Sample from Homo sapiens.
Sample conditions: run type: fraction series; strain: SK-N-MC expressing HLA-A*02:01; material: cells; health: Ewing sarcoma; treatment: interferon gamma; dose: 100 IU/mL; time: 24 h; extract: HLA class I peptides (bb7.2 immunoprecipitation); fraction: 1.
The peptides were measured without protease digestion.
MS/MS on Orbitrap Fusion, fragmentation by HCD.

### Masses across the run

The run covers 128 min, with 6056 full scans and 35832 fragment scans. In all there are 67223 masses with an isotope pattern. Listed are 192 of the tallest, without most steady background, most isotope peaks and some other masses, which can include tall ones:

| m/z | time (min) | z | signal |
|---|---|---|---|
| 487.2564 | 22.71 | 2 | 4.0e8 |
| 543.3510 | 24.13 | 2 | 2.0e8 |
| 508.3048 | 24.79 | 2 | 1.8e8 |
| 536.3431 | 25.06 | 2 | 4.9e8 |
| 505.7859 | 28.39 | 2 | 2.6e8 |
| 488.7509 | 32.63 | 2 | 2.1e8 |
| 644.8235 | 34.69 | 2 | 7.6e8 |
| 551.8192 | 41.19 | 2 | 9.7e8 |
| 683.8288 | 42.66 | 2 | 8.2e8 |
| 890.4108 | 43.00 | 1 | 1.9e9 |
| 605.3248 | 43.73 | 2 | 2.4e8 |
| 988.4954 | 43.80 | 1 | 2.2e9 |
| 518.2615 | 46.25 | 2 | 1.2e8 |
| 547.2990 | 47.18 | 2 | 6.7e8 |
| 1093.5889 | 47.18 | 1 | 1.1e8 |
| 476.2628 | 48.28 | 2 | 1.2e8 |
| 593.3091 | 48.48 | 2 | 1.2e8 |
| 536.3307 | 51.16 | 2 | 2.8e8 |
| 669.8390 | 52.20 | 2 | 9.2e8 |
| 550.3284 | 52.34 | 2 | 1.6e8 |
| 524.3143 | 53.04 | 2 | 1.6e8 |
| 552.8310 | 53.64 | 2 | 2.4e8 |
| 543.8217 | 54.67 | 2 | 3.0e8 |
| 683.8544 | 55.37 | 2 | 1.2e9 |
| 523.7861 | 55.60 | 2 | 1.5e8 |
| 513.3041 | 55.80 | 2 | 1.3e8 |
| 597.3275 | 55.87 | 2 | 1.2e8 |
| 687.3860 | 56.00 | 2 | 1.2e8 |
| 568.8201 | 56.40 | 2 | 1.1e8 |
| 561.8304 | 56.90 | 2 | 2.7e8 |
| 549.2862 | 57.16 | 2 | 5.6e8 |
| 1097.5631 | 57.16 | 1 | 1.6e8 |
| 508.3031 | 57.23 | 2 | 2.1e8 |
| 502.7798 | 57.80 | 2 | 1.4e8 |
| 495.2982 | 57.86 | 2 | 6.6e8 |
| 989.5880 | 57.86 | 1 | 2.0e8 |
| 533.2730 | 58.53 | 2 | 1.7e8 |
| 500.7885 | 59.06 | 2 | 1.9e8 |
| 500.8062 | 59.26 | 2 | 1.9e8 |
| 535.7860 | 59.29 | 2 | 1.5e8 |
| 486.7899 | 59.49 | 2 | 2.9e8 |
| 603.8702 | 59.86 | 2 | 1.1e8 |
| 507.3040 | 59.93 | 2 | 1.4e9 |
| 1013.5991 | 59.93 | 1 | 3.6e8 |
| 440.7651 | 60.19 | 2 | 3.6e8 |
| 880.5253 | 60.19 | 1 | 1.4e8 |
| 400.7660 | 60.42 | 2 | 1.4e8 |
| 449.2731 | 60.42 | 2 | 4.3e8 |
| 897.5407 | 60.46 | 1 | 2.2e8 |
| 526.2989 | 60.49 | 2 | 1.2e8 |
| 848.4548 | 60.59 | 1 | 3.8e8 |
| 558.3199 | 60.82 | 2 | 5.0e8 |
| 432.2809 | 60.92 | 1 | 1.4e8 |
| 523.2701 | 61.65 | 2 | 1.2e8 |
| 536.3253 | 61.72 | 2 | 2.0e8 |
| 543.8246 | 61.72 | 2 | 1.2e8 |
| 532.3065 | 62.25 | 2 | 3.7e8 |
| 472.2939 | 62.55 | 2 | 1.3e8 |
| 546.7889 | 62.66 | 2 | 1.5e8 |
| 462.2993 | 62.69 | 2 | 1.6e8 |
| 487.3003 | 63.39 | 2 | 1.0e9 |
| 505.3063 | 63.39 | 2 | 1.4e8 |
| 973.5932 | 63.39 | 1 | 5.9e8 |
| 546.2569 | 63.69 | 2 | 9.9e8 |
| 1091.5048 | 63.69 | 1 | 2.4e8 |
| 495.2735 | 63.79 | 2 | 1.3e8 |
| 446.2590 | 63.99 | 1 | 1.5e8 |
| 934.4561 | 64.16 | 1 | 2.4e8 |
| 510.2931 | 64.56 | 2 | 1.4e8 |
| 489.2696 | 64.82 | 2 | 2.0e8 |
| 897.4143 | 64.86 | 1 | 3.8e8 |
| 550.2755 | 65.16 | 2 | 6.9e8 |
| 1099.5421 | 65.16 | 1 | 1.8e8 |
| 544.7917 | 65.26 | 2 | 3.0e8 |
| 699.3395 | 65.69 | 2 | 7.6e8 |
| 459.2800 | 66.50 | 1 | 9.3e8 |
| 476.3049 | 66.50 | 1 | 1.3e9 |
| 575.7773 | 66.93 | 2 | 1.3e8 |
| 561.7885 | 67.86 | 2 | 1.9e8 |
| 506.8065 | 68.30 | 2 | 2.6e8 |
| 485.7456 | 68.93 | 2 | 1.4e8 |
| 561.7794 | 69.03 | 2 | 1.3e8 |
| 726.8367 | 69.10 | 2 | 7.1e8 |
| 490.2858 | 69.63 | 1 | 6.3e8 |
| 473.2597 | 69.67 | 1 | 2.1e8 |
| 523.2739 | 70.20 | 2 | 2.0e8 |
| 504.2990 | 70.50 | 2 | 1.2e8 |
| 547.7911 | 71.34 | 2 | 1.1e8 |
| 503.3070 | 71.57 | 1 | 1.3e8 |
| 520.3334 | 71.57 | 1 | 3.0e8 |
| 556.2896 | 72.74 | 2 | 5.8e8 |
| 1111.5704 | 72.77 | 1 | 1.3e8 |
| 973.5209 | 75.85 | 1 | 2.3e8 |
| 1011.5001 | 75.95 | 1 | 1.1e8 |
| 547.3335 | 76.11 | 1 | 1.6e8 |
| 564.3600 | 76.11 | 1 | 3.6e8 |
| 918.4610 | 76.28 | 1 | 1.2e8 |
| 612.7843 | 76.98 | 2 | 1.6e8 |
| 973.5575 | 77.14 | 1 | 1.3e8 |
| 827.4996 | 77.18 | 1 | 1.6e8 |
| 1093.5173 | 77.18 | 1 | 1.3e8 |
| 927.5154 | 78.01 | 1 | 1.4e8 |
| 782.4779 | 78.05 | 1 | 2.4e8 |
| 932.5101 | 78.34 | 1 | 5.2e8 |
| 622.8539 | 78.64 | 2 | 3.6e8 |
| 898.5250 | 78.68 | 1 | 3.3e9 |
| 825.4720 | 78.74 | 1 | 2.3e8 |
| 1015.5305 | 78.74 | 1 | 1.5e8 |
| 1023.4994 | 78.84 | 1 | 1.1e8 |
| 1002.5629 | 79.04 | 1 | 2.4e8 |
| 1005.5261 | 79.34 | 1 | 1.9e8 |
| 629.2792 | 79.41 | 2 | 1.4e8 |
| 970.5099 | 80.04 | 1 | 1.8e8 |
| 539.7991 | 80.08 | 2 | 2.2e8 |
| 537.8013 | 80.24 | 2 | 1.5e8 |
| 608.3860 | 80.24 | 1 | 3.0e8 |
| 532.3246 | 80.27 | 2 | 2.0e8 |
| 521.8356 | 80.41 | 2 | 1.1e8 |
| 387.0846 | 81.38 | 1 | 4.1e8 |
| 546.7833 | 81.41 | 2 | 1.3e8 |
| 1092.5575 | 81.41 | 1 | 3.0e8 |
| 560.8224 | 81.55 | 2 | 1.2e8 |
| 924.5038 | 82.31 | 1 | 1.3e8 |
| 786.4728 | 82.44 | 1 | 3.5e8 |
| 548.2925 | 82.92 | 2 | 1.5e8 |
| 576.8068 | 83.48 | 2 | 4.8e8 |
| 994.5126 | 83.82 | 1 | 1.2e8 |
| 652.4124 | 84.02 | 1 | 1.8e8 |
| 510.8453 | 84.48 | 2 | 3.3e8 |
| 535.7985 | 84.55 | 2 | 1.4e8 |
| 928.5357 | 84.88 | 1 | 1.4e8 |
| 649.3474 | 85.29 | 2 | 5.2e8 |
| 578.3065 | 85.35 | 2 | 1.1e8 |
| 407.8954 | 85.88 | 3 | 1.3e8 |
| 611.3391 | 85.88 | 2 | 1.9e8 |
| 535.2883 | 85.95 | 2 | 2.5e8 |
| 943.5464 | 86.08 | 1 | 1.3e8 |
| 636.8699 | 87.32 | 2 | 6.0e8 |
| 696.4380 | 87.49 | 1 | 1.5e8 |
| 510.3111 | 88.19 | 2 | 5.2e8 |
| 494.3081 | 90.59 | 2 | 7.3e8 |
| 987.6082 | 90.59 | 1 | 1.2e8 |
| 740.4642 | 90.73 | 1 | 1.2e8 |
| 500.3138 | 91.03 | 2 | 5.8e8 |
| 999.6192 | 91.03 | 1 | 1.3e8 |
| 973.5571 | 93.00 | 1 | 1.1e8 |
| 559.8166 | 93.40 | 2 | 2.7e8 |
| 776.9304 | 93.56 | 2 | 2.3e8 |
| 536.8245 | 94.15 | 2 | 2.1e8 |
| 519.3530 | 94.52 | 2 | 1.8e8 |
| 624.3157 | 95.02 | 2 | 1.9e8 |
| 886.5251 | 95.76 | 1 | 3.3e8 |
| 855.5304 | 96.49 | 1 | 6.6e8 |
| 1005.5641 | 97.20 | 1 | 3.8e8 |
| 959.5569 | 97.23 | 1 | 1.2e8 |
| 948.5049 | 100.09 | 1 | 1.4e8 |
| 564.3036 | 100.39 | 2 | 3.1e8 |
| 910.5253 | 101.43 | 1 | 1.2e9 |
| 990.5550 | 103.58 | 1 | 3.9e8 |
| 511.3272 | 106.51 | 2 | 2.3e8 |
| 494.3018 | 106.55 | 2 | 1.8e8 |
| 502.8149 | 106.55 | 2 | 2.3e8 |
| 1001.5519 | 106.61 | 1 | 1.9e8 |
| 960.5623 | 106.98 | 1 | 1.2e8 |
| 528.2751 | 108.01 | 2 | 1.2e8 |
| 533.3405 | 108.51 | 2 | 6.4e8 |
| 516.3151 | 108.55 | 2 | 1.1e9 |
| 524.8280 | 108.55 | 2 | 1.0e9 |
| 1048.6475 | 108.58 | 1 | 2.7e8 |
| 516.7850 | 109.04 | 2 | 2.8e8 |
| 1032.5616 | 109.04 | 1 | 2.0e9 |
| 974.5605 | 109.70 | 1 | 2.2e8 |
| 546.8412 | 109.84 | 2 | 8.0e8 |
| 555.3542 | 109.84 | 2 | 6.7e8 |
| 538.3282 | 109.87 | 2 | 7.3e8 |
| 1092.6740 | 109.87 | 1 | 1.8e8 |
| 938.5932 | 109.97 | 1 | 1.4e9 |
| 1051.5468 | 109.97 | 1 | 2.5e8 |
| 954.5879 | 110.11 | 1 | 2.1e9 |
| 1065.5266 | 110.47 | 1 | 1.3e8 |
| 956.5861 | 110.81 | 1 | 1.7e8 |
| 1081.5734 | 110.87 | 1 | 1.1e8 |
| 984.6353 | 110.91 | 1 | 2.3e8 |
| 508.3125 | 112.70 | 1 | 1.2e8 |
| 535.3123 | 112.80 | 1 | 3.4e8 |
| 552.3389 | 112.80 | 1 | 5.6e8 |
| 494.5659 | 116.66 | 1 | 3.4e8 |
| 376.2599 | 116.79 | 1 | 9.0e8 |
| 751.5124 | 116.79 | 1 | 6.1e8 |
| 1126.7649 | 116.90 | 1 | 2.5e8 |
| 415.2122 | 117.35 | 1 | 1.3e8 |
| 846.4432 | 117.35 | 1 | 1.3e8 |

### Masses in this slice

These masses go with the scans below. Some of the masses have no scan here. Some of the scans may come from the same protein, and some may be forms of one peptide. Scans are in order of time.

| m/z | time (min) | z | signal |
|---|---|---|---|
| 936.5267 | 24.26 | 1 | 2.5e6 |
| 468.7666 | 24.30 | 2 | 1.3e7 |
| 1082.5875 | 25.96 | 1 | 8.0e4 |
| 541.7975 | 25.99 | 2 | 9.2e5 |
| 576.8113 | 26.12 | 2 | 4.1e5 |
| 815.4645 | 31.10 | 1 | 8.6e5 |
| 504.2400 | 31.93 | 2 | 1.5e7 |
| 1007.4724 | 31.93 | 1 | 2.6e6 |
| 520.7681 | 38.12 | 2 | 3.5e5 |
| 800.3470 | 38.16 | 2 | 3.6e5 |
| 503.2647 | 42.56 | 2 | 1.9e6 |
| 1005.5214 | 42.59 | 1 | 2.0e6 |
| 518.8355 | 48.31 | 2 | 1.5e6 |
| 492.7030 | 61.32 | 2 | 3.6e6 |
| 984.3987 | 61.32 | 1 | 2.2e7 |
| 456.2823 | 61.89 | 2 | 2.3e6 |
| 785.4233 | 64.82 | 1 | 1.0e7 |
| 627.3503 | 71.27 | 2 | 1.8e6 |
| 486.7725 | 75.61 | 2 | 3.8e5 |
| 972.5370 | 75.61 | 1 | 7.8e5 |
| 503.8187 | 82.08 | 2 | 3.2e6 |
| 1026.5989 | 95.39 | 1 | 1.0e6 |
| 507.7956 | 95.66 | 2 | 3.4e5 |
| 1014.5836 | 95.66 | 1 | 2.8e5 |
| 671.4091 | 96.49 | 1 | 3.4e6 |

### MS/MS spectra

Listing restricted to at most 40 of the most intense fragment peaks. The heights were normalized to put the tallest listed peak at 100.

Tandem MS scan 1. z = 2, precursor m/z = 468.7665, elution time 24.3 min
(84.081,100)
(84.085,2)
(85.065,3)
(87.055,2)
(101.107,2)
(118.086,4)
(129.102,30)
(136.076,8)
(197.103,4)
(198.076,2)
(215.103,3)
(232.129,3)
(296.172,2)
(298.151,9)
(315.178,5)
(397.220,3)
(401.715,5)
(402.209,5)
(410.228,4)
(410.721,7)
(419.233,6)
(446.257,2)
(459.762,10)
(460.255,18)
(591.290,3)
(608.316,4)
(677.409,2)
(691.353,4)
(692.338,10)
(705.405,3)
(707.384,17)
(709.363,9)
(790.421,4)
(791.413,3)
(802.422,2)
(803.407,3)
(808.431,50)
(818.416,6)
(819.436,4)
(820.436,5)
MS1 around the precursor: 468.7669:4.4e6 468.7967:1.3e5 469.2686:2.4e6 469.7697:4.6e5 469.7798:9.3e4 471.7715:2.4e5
Proposed peptide: KTGRVYNV
Posterior probability: 98%
Peak labels: 84.081: K-NH3 immonium; 808.431: y7; 460.255: precursor-NH3^2; 707.384: y6; 459.762: precursor-H2O^2; 136.076: Y immonium; 315.178: TGR internal; 401.715: b7-NH3^2; 410.228: b7^2; 790.421: y7-H2O; 118.086: y1; 705.405: b6; 232.129: y2; 215.103: y2-NH3; 802.422: b7-NH3; 677.409: a6; 87.055: N immonium; 101.107: a1

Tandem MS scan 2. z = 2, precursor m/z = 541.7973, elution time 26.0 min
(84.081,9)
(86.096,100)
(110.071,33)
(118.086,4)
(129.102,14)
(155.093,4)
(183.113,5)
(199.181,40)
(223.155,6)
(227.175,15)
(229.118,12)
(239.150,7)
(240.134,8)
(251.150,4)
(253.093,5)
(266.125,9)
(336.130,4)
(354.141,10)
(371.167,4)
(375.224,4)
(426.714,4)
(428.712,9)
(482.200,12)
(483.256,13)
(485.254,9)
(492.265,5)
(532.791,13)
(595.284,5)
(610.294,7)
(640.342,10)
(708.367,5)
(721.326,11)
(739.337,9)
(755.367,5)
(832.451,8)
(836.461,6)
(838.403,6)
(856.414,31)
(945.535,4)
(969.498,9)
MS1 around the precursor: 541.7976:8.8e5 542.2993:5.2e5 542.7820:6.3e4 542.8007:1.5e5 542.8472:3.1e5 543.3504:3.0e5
Proposed peptide: ILTDHQKEV
Posterior probability: 99%
Peak labels: 86.096: L/I immonium; 199.181: a2; 110.071: H immonium; 856.414: y7; 227.175: b2; 532.791: precursor-H2O^2; 483.256: b8^2; 482.200: TDHQ internal; 229.118: y2-H2O; 354.141: TDH internal; 640.342: y5; 485.254: y8^2; 969.498: y8; 428.712: y7^2; 84.081: K-NH3 immonium; 266.125: HQ internal; 836.461: b7; 838.403: y7-H2O; 755.367: y6; 708.367: b6; 253.093: DH internal; 375.224: y3; 118.086: y1; 336.130: TDH-H2O internal

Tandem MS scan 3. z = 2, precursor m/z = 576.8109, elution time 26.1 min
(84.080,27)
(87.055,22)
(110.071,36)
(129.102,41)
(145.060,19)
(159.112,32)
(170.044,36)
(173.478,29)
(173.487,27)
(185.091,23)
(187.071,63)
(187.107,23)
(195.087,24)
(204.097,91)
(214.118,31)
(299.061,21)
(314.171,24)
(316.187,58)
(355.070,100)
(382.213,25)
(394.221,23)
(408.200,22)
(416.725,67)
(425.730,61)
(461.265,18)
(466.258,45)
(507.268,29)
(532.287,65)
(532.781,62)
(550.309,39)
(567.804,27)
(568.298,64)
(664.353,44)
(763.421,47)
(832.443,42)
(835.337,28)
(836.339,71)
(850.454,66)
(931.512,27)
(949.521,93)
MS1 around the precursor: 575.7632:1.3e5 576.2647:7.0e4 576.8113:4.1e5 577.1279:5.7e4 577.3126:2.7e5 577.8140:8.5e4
Proposed peptide: KQHGVNVSVNA
Posterior probability: 99%
Peak labels: 949.521: b9; 204.097: y2; 416.725: b8-H2O^2; 850.454: b8; 532.287: b10^2; 568.298: precursor-NH3^2; 187.071: y2-NH3; 425.730: b8^2; 763.421: b7; 466.258: b9-H2O^2; 664.353: b6; 832.443: b8-H2O; 550.309: b5; 110.071: H immonium; 159.112: VS-CO internal; 214.118: VN internal; 567.804: precursor-H2O^2; 931.512: b9-H2O; 84.080: K-NH3 immonium; 382.213: b7^2; 195.087: HG internal; 394.221: b3; 187.107: VS internal; 87.055: N immonium; 408.200: HGVN internal

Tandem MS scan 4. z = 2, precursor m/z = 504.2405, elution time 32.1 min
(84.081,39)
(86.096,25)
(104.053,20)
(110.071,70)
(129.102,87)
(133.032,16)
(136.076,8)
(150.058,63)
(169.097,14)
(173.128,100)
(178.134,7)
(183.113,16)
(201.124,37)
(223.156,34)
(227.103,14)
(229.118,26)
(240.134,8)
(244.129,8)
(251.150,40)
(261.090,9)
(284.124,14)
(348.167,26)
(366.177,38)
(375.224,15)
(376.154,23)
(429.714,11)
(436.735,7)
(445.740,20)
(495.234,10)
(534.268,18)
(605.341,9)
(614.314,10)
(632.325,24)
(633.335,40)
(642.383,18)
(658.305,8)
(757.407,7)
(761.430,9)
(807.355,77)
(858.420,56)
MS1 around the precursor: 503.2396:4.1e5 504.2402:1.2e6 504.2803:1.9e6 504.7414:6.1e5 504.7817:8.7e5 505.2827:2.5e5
Proposed peptide: SLDKTSPEM
Posterior probability: 90%
Peak labels: 173.128: a2; 807.355: y7; 150.058: y1; 858.420: b8; 84.081: K-NH3 immonium; 201.124: b2; 229.118: LD internal; 86.096: L/I immonium; 632.325: b6; 376.154: y3; 104.053: M immonium; 183.113: b2-H2O; 227.103: PE internal; 429.714: b8^2; 614.314: b6-H2O; 495.234: precursor-H2O^2; 261.090: y2-H2O; 244.129: DK internal

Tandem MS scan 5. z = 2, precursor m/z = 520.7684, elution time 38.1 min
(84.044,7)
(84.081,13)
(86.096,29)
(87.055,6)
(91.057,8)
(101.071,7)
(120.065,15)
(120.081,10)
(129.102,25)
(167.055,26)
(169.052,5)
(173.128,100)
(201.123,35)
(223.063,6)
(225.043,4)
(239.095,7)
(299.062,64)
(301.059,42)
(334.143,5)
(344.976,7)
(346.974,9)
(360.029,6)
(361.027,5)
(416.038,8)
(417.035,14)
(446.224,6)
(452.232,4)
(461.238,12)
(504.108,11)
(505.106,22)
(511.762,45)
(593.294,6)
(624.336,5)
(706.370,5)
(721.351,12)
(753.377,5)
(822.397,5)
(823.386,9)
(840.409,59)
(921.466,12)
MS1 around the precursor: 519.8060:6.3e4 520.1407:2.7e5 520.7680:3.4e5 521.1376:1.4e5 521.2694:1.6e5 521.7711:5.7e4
Proposed peptide: SLSEKTFQT
Posterior probability: 99%
Peak labels: 173.128: a2; 840.409: y7; 511.762: precursor-H2O^2; 201.123: b2; 86.096: L/I immonium; 120.065: y1; 84.081: K-NH3 immonium; 921.466: b8; 461.238: b8^2; 120.081: F immonium; 823.386: y7-NH3; 84.044: E-H2O immonium; 101.071: Q immonium; 446.224: SEKT internal; 624.336: y5; 753.377: y6; 822.397: y7-H2O; 452.232: b8-H2O^2

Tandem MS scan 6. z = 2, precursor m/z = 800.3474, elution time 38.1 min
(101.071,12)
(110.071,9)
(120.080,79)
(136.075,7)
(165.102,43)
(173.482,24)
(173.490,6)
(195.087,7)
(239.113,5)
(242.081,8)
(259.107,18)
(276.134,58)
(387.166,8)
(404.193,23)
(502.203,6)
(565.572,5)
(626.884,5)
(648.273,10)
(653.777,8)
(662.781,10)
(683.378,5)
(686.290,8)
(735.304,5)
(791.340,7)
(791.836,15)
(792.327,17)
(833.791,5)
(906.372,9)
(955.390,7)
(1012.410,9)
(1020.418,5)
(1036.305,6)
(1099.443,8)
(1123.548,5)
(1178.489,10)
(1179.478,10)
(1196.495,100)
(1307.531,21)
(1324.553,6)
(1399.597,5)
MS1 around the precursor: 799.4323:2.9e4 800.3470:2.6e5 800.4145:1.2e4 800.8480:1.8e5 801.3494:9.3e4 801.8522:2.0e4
Proposed peptide: FQQPSGYGSHGYNTG
Posterior probability: 99%
Peak labels: 1196.495: y12; 120.080: F immonium; 276.134: b2; 404.193: b3; 1307.531: y13-NH3; 259.107: b2-NH3; 792.327: y8; 791.836: precursor-NH3^2; 101.071: Q immonium; 1178.489: y12-H2O; 648.273: y6; 1179.478: y12-NH3; 662.781: y13^2; 110.071: H immonium; 1012.410: y10; 653.777: y13-H2O^2; 1099.443: y11; 387.166: b3-NH3; 791.340: precursor-H2O^2; 955.390: y9; 136.075: Y immonium; 195.087: HG internal; 1324.553: y13; 735.304: y7

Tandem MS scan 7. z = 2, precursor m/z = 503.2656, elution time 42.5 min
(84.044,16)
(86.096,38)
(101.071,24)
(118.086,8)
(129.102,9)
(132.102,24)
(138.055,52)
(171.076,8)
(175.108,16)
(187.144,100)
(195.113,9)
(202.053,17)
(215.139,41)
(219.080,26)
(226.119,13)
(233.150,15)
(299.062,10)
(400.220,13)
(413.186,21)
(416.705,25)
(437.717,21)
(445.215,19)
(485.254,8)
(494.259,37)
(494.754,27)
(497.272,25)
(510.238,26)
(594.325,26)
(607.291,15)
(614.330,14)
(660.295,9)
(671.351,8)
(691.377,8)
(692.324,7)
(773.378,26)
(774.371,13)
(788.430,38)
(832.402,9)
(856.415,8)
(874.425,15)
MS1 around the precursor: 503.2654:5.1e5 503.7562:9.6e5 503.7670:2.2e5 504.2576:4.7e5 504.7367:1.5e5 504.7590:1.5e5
Proposed peptide: TLSTQQNTL
Posterior probability: 90%
Peak labels: 187.144: a2; 215.139: b2; 86.096: L/I immonium; 494.259: precursor-H2O^2; 494.754: precursor-NH3^2; 773.378: b7; 132.102: y1; 101.071: Q immonium; 84.044: Q-NH3 immonium; 233.150: y2; 874.425: b8; 856.415: b8-H2O
Probably mixed in: AM[+15.9949]PPPPPQGV (2+), giving 118.086: y1; 175.108: y2; 219.080: b2; 400.220: y4; 413.186: b4; 497.272: y5; 510.238: b5; 594.325: y6; 607.291: b6; 691.377: y7; 788.430: y8; 832.402: b8

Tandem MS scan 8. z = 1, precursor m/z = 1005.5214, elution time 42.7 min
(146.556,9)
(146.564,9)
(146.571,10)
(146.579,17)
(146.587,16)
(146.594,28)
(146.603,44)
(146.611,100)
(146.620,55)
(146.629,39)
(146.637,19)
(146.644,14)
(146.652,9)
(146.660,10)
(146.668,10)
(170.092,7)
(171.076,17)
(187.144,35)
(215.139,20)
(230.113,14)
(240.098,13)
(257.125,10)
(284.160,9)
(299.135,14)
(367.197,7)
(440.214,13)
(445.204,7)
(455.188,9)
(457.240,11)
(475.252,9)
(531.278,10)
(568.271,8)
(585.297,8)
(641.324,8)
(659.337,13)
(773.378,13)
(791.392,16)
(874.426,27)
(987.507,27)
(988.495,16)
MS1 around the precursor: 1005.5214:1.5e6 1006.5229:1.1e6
The same neutral mass as scan 7, at another charge and at about the same time. Shared peaks include that scan's b2, b7 and b8.
Proposed peptide: TLSTQQNTL
Posterior probability: 99%
Peak labels: 187.144: a2; 987.507: precursor-H2O; 874.426: b8; 215.139: b2; 791.392: y7; 988.495: precursor-NH3; 659.337: b6; 773.378: b7; 457.240: y4-H2O; 531.278: b5; 475.252: y4; 585.297: y5-H2O; 641.324: b6-H2O; 445.204: STQQ internal

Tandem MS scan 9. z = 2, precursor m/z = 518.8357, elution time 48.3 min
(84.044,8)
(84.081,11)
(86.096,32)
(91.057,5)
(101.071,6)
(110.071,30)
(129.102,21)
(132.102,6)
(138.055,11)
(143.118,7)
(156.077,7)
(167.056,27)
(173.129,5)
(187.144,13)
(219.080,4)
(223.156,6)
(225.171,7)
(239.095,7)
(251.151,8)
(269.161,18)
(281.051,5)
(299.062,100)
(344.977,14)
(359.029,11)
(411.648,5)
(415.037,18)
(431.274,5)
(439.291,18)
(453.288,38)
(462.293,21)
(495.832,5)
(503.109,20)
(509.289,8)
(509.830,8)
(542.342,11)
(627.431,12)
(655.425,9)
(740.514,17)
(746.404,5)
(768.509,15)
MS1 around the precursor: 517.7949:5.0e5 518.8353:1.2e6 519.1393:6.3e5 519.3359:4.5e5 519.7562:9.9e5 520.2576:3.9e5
Proposed peptide: RGTKVILHL
Posterior probability: 50%
Alternatives: RLSGKILHI [25%]; RGLKSLIHL [5%]
Peak labels (top candidate): 453.288: b8^2; 86.096: L/I immonium; 110.071: H immonium; 269.161: y2; 740.514: a7; 768.509: b7; 627.431: a6; 542.342: b5; 84.081: K-NH3 immonium; 655.425: b6; 251.151: y2-H2O; 509.830: precursor-H2O^2; 132.102: y1

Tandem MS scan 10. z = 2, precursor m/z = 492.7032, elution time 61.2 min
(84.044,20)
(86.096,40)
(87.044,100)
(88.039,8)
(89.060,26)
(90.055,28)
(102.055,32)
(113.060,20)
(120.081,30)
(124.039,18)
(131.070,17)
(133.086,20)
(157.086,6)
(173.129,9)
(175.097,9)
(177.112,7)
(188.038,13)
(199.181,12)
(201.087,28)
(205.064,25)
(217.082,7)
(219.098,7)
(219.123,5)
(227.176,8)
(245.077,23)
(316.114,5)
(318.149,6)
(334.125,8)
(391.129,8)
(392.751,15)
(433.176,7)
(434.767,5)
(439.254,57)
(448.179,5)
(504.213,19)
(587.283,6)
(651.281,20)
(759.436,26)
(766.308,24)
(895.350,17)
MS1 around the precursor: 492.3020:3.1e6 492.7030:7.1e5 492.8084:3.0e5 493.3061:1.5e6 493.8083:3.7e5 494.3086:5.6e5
Proposed peptide: GM[+15.9949]IDAFDEA
Posterior probability: 99%
Peak labels: 86.096: L/I immonium; 102.055: E immonium; 120.081: F immonium; 90.055: y1; 201.087: y2-H2O; 205.064: b2; 766.308: b7; 651.281: b6; 84.044: E-H2O immonium; 504.213: b5; 895.350: b8; 88.039: D immonium; 334.125: y3; 219.098: y2; 433.176: b4; 318.149: b3; 587.283: b6-CH4SO; 316.114: y3-H2O

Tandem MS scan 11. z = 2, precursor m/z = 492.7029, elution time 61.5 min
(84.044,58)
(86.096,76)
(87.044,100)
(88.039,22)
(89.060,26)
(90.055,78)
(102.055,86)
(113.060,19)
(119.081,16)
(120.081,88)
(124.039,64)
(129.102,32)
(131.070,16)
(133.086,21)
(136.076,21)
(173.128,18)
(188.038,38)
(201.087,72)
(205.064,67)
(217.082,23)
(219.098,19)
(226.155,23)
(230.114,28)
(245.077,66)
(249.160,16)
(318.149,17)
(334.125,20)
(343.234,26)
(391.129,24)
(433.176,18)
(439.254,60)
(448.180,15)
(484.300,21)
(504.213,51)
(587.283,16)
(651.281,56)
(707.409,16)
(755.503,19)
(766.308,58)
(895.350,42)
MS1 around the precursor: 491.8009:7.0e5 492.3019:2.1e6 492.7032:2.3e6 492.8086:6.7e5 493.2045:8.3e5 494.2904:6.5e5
The same precursor as scan 10 and at about the same time. The peaks in common include scan 10's b4, b5, b6, b7, b8, y1, y2 and y3.
Proposed peptide: GM[+15.9949]IDAFDEA
Posterior probability: 99%
Peak labels: 120.081: F immonium; 102.055: E immonium; 90.055: y1; 86.096: L/I immonium; 201.087: y2-H2O; 205.064: b2; 245.077: DE internal; 766.308: b7; 84.044: E-H2O immonium; 651.281: b6; 504.213: b5; 895.350: b8; 217.082: DE-CO internal; 88.039: D immonium; 334.125: y3; 219.098: y2; 433.176: b4; 318.149: b3; 587.283: b6-CH4SO

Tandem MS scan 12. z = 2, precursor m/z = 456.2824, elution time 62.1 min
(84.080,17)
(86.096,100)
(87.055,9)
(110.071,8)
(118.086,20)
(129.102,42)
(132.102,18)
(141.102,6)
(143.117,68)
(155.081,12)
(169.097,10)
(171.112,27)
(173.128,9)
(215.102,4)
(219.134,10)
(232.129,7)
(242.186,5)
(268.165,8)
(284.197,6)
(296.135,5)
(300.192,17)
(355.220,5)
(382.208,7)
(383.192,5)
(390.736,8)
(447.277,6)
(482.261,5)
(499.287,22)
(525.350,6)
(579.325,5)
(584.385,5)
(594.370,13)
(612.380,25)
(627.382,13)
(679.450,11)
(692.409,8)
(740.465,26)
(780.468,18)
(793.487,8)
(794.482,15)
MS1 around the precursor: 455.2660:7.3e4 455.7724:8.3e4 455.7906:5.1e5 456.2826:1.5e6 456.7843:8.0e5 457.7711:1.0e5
Proposed peptide: LAVQLSPAI
Posterior probability: 55%
Alternatives: KELQIPAL [10%]
Peak labels (top candidate): 86.096: L/I immonium; 612.380: b6; 780.468: b8; 132.102: y1; 300.192: y3; 594.370: b6-H2O; 692.409: b7-NH3; 525.350: b5; 284.197: b3; 447.277: precursor-H2O^2
Probably mixed in: GLLKPGLNV (2+), giving 118.086: y1; 171.112: b2; 232.129: y2; 499.287: y5; 627.382: y6; 679.450: b7; 740.465: y7

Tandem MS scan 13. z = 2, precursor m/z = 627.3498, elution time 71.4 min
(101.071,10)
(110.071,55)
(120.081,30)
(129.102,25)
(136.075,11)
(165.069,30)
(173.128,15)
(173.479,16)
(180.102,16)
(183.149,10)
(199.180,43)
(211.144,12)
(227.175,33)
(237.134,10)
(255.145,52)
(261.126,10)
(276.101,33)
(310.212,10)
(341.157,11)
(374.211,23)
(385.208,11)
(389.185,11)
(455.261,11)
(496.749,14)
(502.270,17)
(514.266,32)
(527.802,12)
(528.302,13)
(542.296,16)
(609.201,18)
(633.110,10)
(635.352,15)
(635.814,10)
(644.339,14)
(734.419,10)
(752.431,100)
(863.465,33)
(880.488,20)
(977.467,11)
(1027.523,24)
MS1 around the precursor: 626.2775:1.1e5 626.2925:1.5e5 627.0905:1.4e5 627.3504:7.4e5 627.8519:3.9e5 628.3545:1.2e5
Proposed peptide: LLM[+15.9949]QPLSSIHV
Posterior probability: 99%
Peak labels: 752.431: y7; 110.071: H immonium; 255.145: y2; 199.180: a2; 227.175: b2; 863.465: y8-NH3; 276.101: M[+15.9949]Q internal; 514.266: y9^2; 1027.523: y9; 374.211: b3; 880.488: y8; 502.270: b4; 542.296: y5; 635.352: PLSSIH internal; 211.144: PL internal; 385.208: PLSS internal; 455.261: y4; 389.185: LM[+15.9949]Q internal; 101.071: Q immonium; 734.419: y7-H2O; 237.134: y2-H2O; 183.149: PL-CO internal; 261.126: LM[+15.9949] internal; 310.212: b3-CH4SO

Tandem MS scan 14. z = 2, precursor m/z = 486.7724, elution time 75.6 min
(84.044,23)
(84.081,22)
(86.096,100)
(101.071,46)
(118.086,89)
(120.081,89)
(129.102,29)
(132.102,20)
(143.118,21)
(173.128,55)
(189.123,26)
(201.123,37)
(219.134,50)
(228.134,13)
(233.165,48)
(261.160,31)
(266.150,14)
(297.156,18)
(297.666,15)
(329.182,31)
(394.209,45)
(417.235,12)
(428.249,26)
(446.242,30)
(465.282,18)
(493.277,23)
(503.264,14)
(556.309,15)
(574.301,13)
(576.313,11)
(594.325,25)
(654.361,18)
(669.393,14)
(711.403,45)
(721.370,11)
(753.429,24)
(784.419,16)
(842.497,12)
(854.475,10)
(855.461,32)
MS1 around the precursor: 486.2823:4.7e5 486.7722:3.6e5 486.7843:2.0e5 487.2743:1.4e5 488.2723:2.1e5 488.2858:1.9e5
Proposed peptide: SLQVQLDAV
Posterior probability: 99%
Peak labels: 86.096: L/I immonium; 118.086: y1; 173.128: a2; 101.071: Q immonium; 201.123: b2; 855.461: b8; 329.182: b3; 428.249: b4; 189.123: y2; 84.044: Q-NH3 immonium; 784.419: b7; 556.309: b5; 669.393: b6; 417.235: y4
Probably mixed in: FLPPAQVTV (2+), giving 219.134: y2; 261.160: b2; 654.361: b6; 711.403: y7; 753.429: b7; 854.475: b8

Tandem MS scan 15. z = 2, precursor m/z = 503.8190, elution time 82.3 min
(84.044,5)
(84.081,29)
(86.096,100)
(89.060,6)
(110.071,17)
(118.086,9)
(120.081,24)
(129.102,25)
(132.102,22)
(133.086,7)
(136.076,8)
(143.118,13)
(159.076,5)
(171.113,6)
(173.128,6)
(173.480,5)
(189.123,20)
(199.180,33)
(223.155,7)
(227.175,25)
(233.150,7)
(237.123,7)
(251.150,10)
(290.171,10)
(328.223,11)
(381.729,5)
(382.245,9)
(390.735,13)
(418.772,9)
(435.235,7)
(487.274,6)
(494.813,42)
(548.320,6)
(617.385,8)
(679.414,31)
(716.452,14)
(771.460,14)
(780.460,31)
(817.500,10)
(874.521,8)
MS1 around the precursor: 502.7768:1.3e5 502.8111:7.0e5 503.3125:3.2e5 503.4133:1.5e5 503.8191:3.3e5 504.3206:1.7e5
Proposed peptide: LLTPSIHLI
Posterior probability: 99%
Peak labels: 86.096: L/I immonium; 494.813: precursor-H2O^2; 199.180: a2; 679.414: y6; 780.460: y7; 227.175: b2; 132.102: y1; 110.071: H immonium; 390.735: y7^2; 328.223: b3; 251.150: IH internal; 382.245: y3; 223.155: IH-CO internal; 435.235: PSIH internal; 548.320: PSIHL internal; 381.729: b7^2

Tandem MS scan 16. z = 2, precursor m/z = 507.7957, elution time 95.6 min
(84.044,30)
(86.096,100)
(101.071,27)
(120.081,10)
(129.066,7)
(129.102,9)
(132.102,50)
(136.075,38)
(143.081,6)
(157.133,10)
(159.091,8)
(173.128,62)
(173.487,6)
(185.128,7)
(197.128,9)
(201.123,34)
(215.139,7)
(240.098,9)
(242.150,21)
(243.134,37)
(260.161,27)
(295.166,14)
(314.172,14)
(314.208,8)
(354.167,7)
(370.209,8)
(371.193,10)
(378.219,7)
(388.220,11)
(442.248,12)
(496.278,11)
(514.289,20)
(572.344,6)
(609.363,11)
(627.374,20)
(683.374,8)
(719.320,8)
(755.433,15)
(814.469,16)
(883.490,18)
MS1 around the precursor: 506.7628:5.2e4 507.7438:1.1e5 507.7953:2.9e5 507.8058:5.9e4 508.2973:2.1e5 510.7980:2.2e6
Proposed peptide: TVLEALQQL
Posterior probability: 99%
Peak labels: 86.096: L/I immonium; 173.128: a2; 132.102: y1; 243.134: y2-NH3; 201.123: b2; 84.044: E-H2O immonium; 101.071: Q immonium; 260.161: y2; 242.150: y2-H2O; 514.289: b5; 627.374: b6; 883.490: b8; 814.469: y7; 755.433: b7; 314.172: LEA internal; 496.278: b5-H2O; 609.363: b6-H2O; 388.220: y3; 371.193: y3-NH3; 157.133: AL-CO internal; 314.208: b3; 370.209: y3-H2O; 683.374: y6-H2O; 185.128: AL internal; 572.344: y5

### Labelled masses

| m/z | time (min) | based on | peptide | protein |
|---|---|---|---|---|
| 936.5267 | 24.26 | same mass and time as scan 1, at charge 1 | KTGRVYNV | RPL21 |
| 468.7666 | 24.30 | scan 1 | KTGRVYNV | RPL21 |
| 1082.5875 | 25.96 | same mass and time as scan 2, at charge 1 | ILTDHQKEV | RIF1 |
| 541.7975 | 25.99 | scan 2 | ILTDHQKEV | RIF1 |
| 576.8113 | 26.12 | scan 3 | KQHGVNVSVNA | UBAP2L |
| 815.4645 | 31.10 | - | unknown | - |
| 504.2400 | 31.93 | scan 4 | SLDKTSPEM | RIF1 |
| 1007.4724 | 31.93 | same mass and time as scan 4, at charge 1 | SLDKTSPEM | RIF1 |
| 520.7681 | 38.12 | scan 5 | SLSEKTFQT | RIF1 |
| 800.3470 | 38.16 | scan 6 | FQQPSGYGSHGYNTG | UBAP2L |
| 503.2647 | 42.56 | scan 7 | TLSTQQNTL | UBAP2L |
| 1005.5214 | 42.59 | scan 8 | TLSTQQNTL | UBAP2L |
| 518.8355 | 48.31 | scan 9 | RGTKVILHL (uncertain) | - |
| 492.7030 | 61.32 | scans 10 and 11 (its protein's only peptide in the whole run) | GM[+15.9949]IDAFDEA | SERPINB8 (rests on one peptide) |
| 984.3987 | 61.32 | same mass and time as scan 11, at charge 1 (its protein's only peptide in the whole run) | GM[+15.9949]IDAFDEA | SERPINB8 (rests on one peptide) |
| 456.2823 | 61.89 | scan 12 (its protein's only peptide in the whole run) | LAVQLSPAI (uncertain) | ZDHHC9, if the peptide is right (rests on one peptide) |
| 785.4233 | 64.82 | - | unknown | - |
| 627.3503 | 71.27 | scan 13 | LLM[+15.9949]QPLSSIHV | RIF1 |
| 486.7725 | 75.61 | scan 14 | SLQVQLDAV | TRIM2 |
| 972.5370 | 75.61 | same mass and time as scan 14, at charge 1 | SLQVQLDAV | TRIM2 |
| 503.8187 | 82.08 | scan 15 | LLTPSIHLI | MTOR |
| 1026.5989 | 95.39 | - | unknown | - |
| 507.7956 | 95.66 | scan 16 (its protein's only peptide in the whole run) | TVLEALQQL | BAP1 (rests on one peptide) |
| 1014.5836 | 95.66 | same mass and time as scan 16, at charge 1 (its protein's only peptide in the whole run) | TVLEALQQL | BAP1 (rests on one peptide) |
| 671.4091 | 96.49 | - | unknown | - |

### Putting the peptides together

- Scans 2, 4, 5 and 13: 4 peptides of Telomere-associated protein RIF1 (RIF1, Q5UIP0). These scans cover residues 319-329, 1063-1071, 1157-1165 and 1707-1715 of its 2472 residues.
- Scans 3, 6, 7 and 8: 3 peptides of Ubiquitin-associated protein 2-like (UBAP2L, Q14157). These scans cover residues 696-704, 939-949 and 954-968 of its 1087 residues.